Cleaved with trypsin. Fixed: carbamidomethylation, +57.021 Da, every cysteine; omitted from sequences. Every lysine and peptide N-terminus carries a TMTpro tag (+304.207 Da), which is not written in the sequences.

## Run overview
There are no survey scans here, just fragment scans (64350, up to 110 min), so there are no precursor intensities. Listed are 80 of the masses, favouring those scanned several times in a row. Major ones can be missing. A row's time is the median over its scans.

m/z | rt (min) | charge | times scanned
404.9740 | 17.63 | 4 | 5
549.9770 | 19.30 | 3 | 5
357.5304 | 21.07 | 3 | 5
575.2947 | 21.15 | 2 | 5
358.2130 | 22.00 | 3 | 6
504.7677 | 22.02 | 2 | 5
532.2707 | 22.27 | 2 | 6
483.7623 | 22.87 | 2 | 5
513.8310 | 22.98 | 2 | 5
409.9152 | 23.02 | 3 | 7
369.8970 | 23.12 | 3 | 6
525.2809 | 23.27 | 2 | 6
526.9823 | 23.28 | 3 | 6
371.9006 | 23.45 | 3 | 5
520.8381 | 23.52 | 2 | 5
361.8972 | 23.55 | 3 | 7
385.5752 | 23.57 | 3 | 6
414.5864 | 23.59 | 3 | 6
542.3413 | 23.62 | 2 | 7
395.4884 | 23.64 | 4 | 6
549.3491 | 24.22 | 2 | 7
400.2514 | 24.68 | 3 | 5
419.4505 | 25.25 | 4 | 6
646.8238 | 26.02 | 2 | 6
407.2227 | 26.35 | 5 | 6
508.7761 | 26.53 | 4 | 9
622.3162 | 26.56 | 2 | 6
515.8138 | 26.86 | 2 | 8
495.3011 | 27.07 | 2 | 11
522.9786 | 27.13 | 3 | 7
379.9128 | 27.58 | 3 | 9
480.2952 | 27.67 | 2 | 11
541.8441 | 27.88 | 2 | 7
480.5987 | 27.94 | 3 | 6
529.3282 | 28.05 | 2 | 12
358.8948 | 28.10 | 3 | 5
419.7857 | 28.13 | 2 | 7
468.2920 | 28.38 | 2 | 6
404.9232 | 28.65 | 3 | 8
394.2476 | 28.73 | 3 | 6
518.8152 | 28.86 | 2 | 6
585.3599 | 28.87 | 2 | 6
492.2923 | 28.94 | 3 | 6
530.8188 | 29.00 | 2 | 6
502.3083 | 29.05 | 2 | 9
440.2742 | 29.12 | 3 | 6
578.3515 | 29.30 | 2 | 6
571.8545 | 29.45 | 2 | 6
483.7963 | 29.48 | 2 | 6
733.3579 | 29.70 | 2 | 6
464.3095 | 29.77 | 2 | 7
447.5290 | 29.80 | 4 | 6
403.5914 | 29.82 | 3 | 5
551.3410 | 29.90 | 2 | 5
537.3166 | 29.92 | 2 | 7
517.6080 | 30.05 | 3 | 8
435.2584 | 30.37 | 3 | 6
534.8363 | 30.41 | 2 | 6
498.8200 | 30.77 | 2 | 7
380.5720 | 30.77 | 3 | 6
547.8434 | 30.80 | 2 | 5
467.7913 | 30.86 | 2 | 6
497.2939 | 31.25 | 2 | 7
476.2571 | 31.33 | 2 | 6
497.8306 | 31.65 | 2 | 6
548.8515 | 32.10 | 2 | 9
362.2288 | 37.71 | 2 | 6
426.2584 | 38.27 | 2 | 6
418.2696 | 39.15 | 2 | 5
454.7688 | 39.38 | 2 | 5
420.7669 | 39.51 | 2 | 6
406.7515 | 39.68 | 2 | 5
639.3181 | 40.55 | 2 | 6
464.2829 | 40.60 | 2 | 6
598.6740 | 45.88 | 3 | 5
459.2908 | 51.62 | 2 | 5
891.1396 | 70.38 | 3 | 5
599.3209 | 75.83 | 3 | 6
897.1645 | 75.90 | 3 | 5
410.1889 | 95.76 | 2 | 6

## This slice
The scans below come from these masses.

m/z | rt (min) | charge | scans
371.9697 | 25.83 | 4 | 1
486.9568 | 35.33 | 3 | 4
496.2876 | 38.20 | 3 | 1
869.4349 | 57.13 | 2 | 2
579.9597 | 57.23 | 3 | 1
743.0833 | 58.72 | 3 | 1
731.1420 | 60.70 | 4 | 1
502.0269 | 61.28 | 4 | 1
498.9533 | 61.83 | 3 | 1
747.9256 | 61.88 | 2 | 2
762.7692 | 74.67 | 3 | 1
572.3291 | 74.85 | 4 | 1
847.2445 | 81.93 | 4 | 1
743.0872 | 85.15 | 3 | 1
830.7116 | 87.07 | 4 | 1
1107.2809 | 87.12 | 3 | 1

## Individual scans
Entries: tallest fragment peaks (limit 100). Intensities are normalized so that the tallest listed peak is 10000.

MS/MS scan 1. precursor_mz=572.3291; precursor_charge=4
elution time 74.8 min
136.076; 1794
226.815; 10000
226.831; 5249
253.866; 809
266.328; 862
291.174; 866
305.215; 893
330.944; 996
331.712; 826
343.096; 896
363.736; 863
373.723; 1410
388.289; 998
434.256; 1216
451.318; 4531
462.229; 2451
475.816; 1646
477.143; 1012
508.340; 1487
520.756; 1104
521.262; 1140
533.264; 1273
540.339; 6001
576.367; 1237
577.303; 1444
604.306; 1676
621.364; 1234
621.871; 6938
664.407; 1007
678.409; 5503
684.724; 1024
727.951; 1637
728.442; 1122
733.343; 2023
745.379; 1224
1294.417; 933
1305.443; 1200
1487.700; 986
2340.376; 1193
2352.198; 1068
Assignments: y4 (462.229); y5 +A (533.264); y6 +A (604.306); y7 +E (733.343); b3^2 +KNV (475.816); b4^2 +E (540.339); b5^2 +Y (621.871); b6^2 +L (678.409); b7^2 +V (727.951); immonium Y (136.076); intact tag (305.215)
Candidates:
1) KNVEYLVVEAAGETR, probability 99%

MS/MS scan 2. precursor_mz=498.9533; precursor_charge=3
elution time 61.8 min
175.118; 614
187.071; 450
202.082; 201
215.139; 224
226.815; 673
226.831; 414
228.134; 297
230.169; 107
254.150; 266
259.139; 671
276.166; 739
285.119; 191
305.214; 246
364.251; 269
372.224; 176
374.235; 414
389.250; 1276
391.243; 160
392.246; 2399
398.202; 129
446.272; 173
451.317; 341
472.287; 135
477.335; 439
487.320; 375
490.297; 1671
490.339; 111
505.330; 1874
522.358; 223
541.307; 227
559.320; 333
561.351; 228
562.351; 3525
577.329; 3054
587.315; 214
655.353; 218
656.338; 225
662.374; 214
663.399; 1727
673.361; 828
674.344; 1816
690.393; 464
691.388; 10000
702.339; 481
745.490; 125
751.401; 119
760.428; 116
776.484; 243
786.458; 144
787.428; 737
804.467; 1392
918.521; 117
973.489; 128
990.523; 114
Assignments: y1 +R (175.118); y2 +T (276.166); y3 +L (389.250); y4 +T (490.297); y5 +S (577.329); y9 (990.523); b1 +S (392.246); b2 +L (505.330); b3 +G (562.351); b4 +E (691.388); b6 +LN (918.521); y2-NH3 (259.139); y3-NH3 (372.224); y4-H2O (472.287); y5-H2O (559.320); y6-H2O (673.361); y6-NH3 (674.344); y7-NH3 (787.428); y9-NH3 (973.489); b2-H2O (487.320); b5-H2O (786.458); a1 (364.251); a2 (477.335); a4 (663.399); internal GE (187.071); internal NS (202.082); internal TL (215.139); internal LN (228.134); intact tag (305.214)
Candidates:
1) SLGELNSTLTR, probability 99%

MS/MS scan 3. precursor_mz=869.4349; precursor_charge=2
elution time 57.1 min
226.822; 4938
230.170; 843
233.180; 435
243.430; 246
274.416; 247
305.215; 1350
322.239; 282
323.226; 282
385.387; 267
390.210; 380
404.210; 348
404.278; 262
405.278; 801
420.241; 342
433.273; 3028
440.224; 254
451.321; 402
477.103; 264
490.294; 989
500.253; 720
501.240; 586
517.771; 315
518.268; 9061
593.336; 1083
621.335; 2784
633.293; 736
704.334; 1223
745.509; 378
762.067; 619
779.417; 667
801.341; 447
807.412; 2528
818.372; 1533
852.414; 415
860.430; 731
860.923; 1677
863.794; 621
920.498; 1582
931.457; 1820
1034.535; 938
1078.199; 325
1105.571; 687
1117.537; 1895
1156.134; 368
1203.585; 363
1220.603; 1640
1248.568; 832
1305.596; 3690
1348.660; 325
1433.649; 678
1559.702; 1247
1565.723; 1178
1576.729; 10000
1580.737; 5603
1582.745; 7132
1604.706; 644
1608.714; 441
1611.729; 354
Assignments: y3 +QSR (390.210); y4 +Q (518.268); y5 +D (633.293); y6 +A (704.334); y7 +N (818.372); y8 +L (931.457); y9 +W (1117.537); y10 +M (1248.568); y11 +G (1305.596); b1 +Q (433.273); b2 +G (490.294); b3 +M (621.335); b4 +W (807.412); b5 +L (920.498); b6 +N (1034.535); b7 +A (1105.571); b8 +D (1220.603); b9 +Q (1348.660); y4-H2O (500.253); y4-NH3 (501.240); y7-NH3 (801.341); b8-NH3 (1203.585); a1 (405.278); a3 (593.336); a4 (779.417); precursor-H2O^2 (860.430); precursor-NH3^2 (860.923); intact tag (305.215)
Candidates:
1) QGMWLNADQQSR, probability 99%

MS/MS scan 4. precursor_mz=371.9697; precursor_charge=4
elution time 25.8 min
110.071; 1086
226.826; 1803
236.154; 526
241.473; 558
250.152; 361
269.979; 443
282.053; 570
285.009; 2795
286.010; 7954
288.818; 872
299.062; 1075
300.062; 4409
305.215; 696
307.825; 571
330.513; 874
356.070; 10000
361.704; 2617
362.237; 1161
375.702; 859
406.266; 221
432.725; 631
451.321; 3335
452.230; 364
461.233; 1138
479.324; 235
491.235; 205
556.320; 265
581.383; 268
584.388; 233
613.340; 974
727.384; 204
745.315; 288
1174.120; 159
Assignments: y1 +K (451.321); b1 +G (362.237); b2^2 +H (250.152); b3 +G (556.320); b4 +G (613.340); b5^2 +H (375.702); b6^2 +N (432.725); b6^3 (288.818); b7^2 +G (461.233); b7^3 (307.825); b7-H2O^2 (452.230); immonium H (110.071); intact tag (305.215)
Candidates:
1) GHGGHNGLK, probability 65%
2) GHGGHNGIK, probability 35%
I/L variants: identical fragment masses.

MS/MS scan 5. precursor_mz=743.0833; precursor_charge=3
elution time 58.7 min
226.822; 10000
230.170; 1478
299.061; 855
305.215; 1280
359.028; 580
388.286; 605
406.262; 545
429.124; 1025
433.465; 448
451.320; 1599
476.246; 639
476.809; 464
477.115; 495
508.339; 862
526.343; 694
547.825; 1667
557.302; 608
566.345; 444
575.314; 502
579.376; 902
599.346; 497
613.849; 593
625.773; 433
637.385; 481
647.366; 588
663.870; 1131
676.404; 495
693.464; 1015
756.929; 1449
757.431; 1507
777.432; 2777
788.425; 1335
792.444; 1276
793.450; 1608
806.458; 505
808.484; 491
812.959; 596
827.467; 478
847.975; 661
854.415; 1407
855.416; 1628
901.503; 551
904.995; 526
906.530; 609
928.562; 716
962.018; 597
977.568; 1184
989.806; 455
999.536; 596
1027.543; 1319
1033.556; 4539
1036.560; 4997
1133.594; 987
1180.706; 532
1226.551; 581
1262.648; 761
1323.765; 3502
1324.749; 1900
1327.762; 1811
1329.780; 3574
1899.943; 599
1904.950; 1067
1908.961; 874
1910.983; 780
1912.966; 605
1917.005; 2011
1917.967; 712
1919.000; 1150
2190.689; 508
Assignments: y4 (476.246); y5 +V (575.314); y7 +NV (788.425); y8 +L (901.503); y10 +MT (1133.594); y11 +E (1262.648); y12^2 +K (847.975); y13^2 +N (904.995); b4^2 (547.825); b6^2 +MT (663.870); b8^2 +LN (777.432); y5-H2O (557.302); intact tag (305.215)
Candidates:
1) NNKEMTLNVVTAER, probability 90%

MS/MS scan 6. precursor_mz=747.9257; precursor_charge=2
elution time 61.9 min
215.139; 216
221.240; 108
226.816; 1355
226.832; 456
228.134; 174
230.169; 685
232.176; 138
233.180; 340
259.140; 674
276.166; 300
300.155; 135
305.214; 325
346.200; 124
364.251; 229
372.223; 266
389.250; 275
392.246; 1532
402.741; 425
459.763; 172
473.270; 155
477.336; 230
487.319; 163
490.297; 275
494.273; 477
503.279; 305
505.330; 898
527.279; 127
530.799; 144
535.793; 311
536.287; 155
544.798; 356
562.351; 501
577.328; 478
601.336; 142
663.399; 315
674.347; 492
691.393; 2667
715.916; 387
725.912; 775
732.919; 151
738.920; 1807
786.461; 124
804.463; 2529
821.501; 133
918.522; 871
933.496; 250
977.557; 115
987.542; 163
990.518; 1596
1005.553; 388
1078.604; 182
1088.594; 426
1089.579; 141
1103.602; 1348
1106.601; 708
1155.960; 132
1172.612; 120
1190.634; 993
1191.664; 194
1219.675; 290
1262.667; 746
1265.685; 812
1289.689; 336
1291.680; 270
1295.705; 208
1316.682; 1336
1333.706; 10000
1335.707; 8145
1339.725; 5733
The same neutral mass as scan 2, in a different charge state and at about the same time. The peaks in common include that scan's b3, b4, b6, y2, y3, y4, y5 and y9.
Assignments: y2 +TR (276.166); y3 +L (389.250); y4 +T (490.297); y5 +S (577.328); y8 +ELN (933.496); y9 +G (990.518); y10 +L (1103.602); b1 +S (392.246); b2 +L (505.330); b3 +G (562.351); b4 +E (691.393); b6 +LN (918.522); b7 +S (1005.553); b8 +T (1106.601); b9 +L (1219.675); y2-NH3 (259.140); y3-NH3 (372.223); y4-NH3 (473.270); y6-NH3 (674.347); b2-H2O (487.319); b5-H2O (786.461); b7-H2O (987.542); b8-H2O (1088.594); b8-NH3 (1089.579); a1 (364.251); a2 (477.336); a4 (663.399); a7 (977.557); a8 (1078.604); precursor-H2O^2 (738.920); internal LGE (300.155); intact tag (305.214)
Candidates:
1) SLGELNSTLTR, probability 99%

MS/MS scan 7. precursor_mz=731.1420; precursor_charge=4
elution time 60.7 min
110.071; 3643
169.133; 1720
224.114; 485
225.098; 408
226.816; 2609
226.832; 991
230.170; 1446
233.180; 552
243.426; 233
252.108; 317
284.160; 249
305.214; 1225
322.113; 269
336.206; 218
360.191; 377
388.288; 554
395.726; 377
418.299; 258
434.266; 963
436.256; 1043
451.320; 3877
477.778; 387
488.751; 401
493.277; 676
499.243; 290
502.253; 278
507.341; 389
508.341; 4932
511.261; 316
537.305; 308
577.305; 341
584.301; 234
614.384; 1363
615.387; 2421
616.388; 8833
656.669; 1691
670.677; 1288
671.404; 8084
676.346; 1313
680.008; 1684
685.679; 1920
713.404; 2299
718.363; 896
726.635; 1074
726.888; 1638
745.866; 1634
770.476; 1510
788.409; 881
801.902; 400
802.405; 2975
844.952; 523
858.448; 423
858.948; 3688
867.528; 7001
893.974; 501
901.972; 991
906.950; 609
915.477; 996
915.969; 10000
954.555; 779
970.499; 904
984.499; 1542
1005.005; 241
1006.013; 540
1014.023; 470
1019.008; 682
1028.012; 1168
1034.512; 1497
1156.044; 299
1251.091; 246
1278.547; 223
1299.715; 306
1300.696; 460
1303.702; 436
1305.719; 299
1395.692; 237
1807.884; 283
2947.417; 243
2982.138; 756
Assignments: y1 +K (451.320); y2 +G (508.341); y3 +Y (671.404); y3^2 (336.206); y4 +V (770.476); y5 +P (867.528); y5^2 (434.266); y6 +S (954.555); y6^2 (477.778); b1 +M (436.256); b2 +G (493.277); b7 (1034.512); b11^2 (745.866); b12^2 +L (802.405); b13^2 +I (858.948); b14^2 +N (915.969); b15^2 +H (984.499); b15^3 (656.669); b16^2 +S (1028.012); b16^3 (685.679); y7-H2O^2 (537.305); b16-H2O^2 (1019.008); precursor-H2O^4 (726.635); precursor-NH3^4 (726.888); internal NH-CO (224.114); internal HS (225.098); internal NH (252.108); internal SPV (284.160); internal PVY (360.191); immonium H (110.071); intact tag (305.214)
Candidates:
1) MGPVTEDERNGLINHSPVYGK, probability 99%

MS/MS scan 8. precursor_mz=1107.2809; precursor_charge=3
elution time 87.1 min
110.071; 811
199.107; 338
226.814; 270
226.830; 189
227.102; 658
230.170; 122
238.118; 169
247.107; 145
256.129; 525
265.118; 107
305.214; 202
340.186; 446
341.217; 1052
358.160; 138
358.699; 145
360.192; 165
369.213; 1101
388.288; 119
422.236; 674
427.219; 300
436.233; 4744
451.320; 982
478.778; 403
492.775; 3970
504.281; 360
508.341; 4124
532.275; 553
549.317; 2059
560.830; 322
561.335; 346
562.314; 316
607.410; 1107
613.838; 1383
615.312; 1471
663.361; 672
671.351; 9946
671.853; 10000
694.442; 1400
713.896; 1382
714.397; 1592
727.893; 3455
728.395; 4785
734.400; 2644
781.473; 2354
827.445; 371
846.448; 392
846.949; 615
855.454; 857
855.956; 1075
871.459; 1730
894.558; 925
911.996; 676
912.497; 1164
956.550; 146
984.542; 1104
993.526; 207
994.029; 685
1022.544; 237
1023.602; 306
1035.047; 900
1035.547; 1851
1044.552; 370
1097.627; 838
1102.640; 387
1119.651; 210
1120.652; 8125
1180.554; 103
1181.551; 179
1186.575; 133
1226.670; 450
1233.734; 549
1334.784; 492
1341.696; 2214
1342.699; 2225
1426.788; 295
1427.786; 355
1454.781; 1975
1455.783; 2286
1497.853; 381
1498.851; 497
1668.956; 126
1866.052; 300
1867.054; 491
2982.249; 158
Assignments: y1 +K (451.320); y2 +G (508.341); y3 +V (607.410); y4 +S (694.442); y5 +S (781.473); y6 +I (894.558); y7 +E (1023.602); y8 +P (1120.652); y8^2 (560.830); y9 +I (1233.734); y10 +T (1334.784); y11 +Y (1497.853); y15 (1866.052); b3 +GEA (562.314); b4 +T (663.361); b5 +A (734.400); b6 +H (871.459); b6^2 (436.233); b7 +L (984.542); b7^2 (492.775); b8 +I (1097.627); b8^2 (549.317); b9 +E (1226.670); b9^2 (613.838); b10 +D (1341.696); b10^2 (671.351); b11 +I (1454.781); b11^2 (727.893); b14^2 +PTG (855.454); b15^2 +I (911.996); b16^2 +Y (993.526); y8-H2O (1102.640); b14-H2O^2 (846.448); b17-H2O^2 (1035.047); a7 (956.550); a11 (1426.788); internal PT (199.107); internal PE (227.102); internal PTG-H2O (238.118); internal YT-H2O (247.107); internal PTG (256.129); internal YT (265.118); internal IPE (340.186); internal IED (358.160); internal IPTG (369.213); internal DIPT (427.219); internal PTGIY (532.275); immonium H (110.071); intact tag (305.214); y8^2 13C (561.335); b10^2 13C (671.853); b11^2 13C (728.395); b14-H2O^2 13C (846.949); b14^2 13C (855.956); b15^2 13C (912.497); b17-H2O^2 13C (1035.547); b10 13C (1342.699); a11 13C (1427.786); b11 13C (1455.783); y11 13C (1498.851); y15 13C (1867.054)
Candidates:
1) GEATAHLIEDIPTGIYTIPEISSVGK, probability 99%

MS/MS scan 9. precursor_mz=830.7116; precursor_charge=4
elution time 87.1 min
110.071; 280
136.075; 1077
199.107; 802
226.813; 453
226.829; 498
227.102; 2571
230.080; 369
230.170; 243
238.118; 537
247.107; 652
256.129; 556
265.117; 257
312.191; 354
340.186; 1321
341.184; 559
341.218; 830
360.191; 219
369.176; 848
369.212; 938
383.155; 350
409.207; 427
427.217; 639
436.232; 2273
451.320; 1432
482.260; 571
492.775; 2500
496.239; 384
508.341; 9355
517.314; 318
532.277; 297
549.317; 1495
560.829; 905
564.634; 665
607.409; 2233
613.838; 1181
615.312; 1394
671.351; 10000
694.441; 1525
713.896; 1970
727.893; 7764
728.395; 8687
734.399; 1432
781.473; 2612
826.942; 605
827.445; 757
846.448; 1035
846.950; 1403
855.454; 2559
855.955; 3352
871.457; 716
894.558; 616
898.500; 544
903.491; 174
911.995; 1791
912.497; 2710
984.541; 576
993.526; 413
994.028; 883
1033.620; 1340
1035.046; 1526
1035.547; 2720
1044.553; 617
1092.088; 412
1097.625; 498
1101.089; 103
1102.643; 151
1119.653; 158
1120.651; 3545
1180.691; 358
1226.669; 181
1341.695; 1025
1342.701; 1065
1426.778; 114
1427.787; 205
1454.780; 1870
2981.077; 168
The same neutral mass as scan 8, in a different charge state and at about the same time. Recurring here: scan 8's y1, y2, y3, y4, y5, y6, y8 and y8^2.
Assignments: y1 +K (451.320); y2 +G (508.341); y3 +V (607.409); y4 +S (694.441); y5 +S (781.473); y6 +I (894.558); y8 +PE (1120.651); y8^2 (560.829); b5 (734.399); b6 +H (871.457); b6^2 (436.232); b7 +L (984.541); b7^2 (492.775); b8 +I (1097.625); b8^2 (549.317); b9 +E (1226.669); b9^2 (613.838); b10 +D (1341.695); b10^2 (671.351); b11 +I (1454.780); b11^2 (727.893); b13^2 +PT (826.942); b14^2 +G (855.454); b15^2 +I (911.995); b16^2 +Y (993.526); y8-H2O (1102.643); b14-H2O^2 (846.448); b17-H2O^2 (1035.046); a11 (1426.778); internal PT (199.107); internal PE (227.102); internal PTG-H2O (238.118); internal YT-H2O (247.107); internal PTG (256.129); internal YT (265.117); internal IPT (312.191); internal IPE (340.186); internal IPTG (369.212); internal DIPT (427.217); internal PTGIY (532.277); immonium H (110.071); immonium Y (136.075); b11^2 13C (728.395); b13^2 13C (827.445); b14-H2O^2 13C (846.950); b14^2 13C (855.955); b15^2 13C (912.497); b16^2 13C (994.028); b17-H2O^2 13C (1035.547); b10 13C (1342.701)
Candidates:
1) GEATAHLIEDIPTGIYTIPEISSVGK, probability 99%

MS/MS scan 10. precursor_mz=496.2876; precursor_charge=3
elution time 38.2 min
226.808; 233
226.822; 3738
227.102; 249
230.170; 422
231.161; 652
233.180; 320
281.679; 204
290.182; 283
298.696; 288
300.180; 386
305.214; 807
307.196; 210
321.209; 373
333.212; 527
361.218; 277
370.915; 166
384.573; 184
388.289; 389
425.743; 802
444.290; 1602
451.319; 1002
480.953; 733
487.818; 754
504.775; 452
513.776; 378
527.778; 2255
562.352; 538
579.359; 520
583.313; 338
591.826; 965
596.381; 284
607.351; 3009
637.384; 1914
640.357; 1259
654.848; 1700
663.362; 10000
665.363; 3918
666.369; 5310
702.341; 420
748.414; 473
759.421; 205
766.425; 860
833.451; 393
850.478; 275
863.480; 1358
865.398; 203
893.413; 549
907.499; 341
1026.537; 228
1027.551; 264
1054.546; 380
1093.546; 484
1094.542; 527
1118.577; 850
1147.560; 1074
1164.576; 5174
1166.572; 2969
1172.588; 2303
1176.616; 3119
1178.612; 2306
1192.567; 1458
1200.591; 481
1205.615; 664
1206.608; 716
Assignments: y1 +K (451.319); y3 +GT[+27.9949] (637.384); y4 +E (766.425); y5 +P (863.480); y6 +Y (1026.537); y6^2 (513.776); b1^2 +R (231.161); b3^2 +YP (361.218); b4 +E (850.478); b4^2 (425.743); b5 +G (907.499); y2-H2O (562.352); y2-H2O^2 (281.679); y4-H2O (748.414); y6-H2O^2 (504.775); b2-NH3 (607.351); b4-NH3 (833.451); a2 (596.381); intact tag (305.214)
Candidates:
1) RYPEGT[+27.9949]K, probability 90%

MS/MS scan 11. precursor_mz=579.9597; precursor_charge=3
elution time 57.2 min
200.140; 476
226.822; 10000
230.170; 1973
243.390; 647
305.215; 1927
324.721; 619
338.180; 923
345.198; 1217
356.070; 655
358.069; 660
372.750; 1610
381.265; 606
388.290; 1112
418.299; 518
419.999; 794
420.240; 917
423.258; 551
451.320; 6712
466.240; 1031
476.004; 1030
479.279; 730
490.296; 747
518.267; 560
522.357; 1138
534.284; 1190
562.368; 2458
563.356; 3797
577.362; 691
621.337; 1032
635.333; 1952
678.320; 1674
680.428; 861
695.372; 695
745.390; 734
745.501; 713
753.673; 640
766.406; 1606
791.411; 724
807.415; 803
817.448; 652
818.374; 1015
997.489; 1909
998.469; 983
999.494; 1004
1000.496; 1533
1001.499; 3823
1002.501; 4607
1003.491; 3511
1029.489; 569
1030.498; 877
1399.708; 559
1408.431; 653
Same neutral mass as scan 3, in a different charge state and at about the same time. Recurring here: that scan's b2, b3, b4, y4 and y7.
Assignments: y4 (518.267); y7 +NAD (818.374); y8^2 +L (466.240); b2 +QG (490.296); b3 +M (621.337); b4 +W (807.415); intact tag (305.215)
Candidates:
1) QGMWLNADQQSR, probability 90%

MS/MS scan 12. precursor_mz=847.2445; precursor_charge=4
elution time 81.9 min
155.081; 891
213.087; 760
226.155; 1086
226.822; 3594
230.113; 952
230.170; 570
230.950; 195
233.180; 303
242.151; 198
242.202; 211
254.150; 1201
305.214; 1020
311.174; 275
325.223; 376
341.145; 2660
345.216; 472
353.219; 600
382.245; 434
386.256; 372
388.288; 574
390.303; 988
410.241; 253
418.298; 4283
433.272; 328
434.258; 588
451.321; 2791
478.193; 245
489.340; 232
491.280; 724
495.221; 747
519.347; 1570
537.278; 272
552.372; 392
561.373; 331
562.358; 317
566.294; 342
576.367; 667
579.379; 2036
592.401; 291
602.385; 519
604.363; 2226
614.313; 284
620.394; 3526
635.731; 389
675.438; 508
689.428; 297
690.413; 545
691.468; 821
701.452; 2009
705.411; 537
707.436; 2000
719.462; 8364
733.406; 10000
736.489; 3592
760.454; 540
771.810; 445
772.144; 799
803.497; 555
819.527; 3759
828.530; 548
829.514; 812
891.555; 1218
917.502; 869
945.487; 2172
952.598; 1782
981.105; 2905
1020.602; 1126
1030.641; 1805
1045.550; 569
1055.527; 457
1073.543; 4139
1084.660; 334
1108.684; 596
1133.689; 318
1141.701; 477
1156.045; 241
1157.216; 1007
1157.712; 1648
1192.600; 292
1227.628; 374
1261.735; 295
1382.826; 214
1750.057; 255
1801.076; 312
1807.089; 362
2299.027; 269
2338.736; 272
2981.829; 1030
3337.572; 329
Assignments: y1 +K (451.321); y2 +Q (579.379); y3 +Q (707.436); y5 +AL (891.555); y6 +E (1020.602); y7 +I (1133.689); y8 +Q (1261.735); y11^2 +PIK (952.598); y12^2 +G (981.105); y13^2 +V (1030.641); y15^2 +GV (1108.684); y16^2 +P (1157.216); y16^3 (771.810); b1 +E (434.258); b2 +G (491.280); b3 +I (604.363); b4 +E (733.406); b6 +PD (945.487); b7 +Q (1073.543); b9 +PG (1227.628); y2-NH3 (562.358); y3-H2O (689.428); y3-NH3 (690.413); y4-NH3 (803.497); b7-H2O (1055.527); a3 (576.367); a4 (705.411); a7 (1045.550); internal PGV (254.150); internal PDQ (341.145); internal PGVV (353.219); internal PGVVG (410.241); internal PDQPG (495.221); intact tag (305.214); y16^3 13C (772.144); y16^2 13C (1157.712)
Candidates:
1) EGIEPDQPGVVGPIKQIEALQQK, probability 99%

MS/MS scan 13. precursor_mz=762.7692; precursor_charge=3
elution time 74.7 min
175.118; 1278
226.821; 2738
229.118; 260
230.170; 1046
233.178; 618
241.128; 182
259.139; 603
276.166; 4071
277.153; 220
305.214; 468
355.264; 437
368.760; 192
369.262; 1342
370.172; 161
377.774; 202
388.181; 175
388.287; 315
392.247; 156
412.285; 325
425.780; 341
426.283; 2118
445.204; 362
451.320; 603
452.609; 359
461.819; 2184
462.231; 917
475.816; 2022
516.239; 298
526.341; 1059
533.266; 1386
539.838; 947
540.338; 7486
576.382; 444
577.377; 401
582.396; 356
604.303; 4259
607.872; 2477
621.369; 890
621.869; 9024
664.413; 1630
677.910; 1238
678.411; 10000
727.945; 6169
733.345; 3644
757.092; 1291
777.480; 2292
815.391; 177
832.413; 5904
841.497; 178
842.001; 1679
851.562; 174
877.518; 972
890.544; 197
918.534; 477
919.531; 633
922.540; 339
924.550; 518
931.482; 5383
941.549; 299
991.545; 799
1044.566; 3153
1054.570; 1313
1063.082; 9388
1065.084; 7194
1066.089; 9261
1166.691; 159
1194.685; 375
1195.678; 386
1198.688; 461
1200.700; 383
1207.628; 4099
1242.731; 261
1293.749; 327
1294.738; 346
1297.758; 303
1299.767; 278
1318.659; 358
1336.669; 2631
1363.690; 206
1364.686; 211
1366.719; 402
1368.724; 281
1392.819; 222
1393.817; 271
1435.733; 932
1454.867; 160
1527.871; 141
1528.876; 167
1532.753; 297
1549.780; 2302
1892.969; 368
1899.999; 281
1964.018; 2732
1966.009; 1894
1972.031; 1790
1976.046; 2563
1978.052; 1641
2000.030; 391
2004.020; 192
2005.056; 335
The same neutral mass as scan 1, at another charge and at about the same time. The peaks in common include scan 1's b4^2, b5^2, b6^2, b7^2, y4, y5, y6 and y7.
Assignments: y1 +R (175.118); y2 +T (276.166); y4 +GE (462.231); y5 +A (533.266); y6 +A (604.303); y7 +E (733.345); y8 +V (832.413); y9 +V (931.482); y10 +L (1044.566); y11 +Y (1207.628); y12 +E (1336.669); y13 +V (1435.733); y14 +N (1549.780); b1^2 +K (369.262); b2 +N (851.562); b2^2 (426.283); b3^2 +V (475.816); b4^2 +E (540.338); b5 +Y (1242.731); b5^2 (621.869); b6^2 +L (678.411); b7^2 +V (727.945); b8^2 +V (777.480); b9^2 +E (842.001); b10^2 +A (877.518); b12^2 +AG (941.549); y2-NH3 (259.139); y3-NH3 (388.181); y4-NH3 (445.204); y5-NH3 (516.239); y8-NH3 (815.391); y12-H2O (1318.659); y14-NH3 (1532.753); precursor-NH3^3 (757.092); internal VE (229.118); internal YL (277.153); intact tag (305.214)
Candidates:
1) KNVEYLVVEAAGETR, probability 99%

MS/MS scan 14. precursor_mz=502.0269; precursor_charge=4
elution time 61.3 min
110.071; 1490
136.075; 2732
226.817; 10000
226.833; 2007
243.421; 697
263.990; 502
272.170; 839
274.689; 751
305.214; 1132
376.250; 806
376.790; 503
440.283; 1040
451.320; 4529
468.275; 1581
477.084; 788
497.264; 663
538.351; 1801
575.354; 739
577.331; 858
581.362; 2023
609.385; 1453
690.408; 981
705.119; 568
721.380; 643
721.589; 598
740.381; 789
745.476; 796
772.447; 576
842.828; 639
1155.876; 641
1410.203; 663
Assignments: y1 +K (451.320); y2 +S (538.351); y3 +A (609.385); y4 +Y (772.447); b1 +Y (468.275); b2 +L (581.362); a1 (440.283); immonium Y (136.075); intact tag (305.214)
Candidates:
1) YLPESPNQYASK, probability 99%

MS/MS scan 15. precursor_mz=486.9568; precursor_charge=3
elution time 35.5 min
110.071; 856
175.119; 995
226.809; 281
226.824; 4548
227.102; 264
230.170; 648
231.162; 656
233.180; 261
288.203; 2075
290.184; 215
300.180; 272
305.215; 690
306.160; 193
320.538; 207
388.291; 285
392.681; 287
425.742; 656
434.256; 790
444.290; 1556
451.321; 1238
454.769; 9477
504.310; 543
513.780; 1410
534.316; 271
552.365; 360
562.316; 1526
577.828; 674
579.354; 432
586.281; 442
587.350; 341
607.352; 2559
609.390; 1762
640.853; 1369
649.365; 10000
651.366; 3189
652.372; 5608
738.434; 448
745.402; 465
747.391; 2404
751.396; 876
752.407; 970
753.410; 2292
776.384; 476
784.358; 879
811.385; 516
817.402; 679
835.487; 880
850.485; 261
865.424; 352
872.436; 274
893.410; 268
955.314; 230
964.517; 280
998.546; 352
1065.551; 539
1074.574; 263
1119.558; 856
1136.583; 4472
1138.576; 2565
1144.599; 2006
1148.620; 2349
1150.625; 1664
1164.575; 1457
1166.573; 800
Relative to scan 10, this peptide measures about 27.99 Da lighter. The peaks in common include scan 10's b1^2, b4, b4^2 and y1. Shifted by that mass: that scan's y3 to 609.390, y4 to 738.434, y5 to 835.487, y6 to 998.546.
Assignments: y1 +K (451.321); y2 +T (552.365); y3 +G (609.390); y4 +E (738.434); y5 +P (835.487); y6 +Y (998.546); b1^2 +R (231.162); b4 +YPE (850.485); b4^2 (425.742); b2-NH3 (607.352); intact tag (305.215)
Candidates:
1) RYPEGTK, probability 90%

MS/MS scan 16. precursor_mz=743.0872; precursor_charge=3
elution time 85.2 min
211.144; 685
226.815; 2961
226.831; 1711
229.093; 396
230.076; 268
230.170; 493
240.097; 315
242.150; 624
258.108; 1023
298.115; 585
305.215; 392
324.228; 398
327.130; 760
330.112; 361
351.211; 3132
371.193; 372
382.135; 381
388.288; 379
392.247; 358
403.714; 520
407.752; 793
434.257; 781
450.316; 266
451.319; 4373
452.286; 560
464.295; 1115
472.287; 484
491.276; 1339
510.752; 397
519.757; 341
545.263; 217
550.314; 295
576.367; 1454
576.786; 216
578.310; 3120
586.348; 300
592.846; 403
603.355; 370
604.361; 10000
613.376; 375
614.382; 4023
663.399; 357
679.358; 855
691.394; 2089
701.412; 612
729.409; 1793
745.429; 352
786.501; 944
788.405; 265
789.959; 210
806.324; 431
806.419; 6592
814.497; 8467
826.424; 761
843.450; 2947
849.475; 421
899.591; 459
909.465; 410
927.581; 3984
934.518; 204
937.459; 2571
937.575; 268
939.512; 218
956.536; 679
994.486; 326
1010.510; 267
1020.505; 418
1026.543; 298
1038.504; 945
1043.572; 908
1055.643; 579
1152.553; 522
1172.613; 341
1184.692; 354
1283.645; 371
Assignments: y1 +K (451.319); y2 +Y (614.382); y3 +D (729.409); y4 +N (843.450); y5 +L (956.536); y6 +S (1043.572); y7 +E (1172.613); b1 +E (434.257); b2 +G (491.276); b3 +L (604.361); b4 +P (701.412); b5 +L (814.497); b6 +L (927.581); b7 +Q (1055.643); b8 +E (1184.692); y4-NH3 (826.424); y5-NH3 (939.512); y6-NH3 (1026.543); y8-NH3 (1283.645); b3-H2O (586.348); a3 (576.367); a5 (786.501); a6 (899.591); internal LP (211.144); internal ND (230.076); internal QE-H2O (240.097); internal LQ (242.150); internal QE (258.108); internal LPL (324.228); internal LQE (371.193); internal PLLQ (452.286); intact tag (305.215)
Candidates:
1) EGLPLLQESLNDYK, probability 99%

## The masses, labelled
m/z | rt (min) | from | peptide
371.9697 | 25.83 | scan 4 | GHGGHNGLK (I or L uncertain)
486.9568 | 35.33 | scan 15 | RYPEGTK
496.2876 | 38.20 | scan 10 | RYPEGT[+27.9949]K
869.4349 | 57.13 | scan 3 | QGMWLNADQQSR
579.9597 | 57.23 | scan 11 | QGMWLNADQQSR
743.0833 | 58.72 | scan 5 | NNKEMTLNVVTAER
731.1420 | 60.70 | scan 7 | MGPVTEDERNGLINHSPVYGK
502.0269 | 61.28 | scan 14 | YLPESPNQYASK
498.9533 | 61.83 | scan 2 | SLGELNSTLTR
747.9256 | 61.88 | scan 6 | SLGELNSTLTR
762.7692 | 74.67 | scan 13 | KNVEYLVVEAAGETR
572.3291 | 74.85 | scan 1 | KNVEYLVVEAAGETR
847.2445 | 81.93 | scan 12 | EGIEPDQPGVVGPIKQIEALQQK
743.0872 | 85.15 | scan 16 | EGLPLLQESLNDYK
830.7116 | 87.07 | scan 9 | GEATAHLIEDIPTGIYTIPEISSVGK
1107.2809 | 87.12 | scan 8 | GEATAHLIEDIPTGIYTIPEISSVGK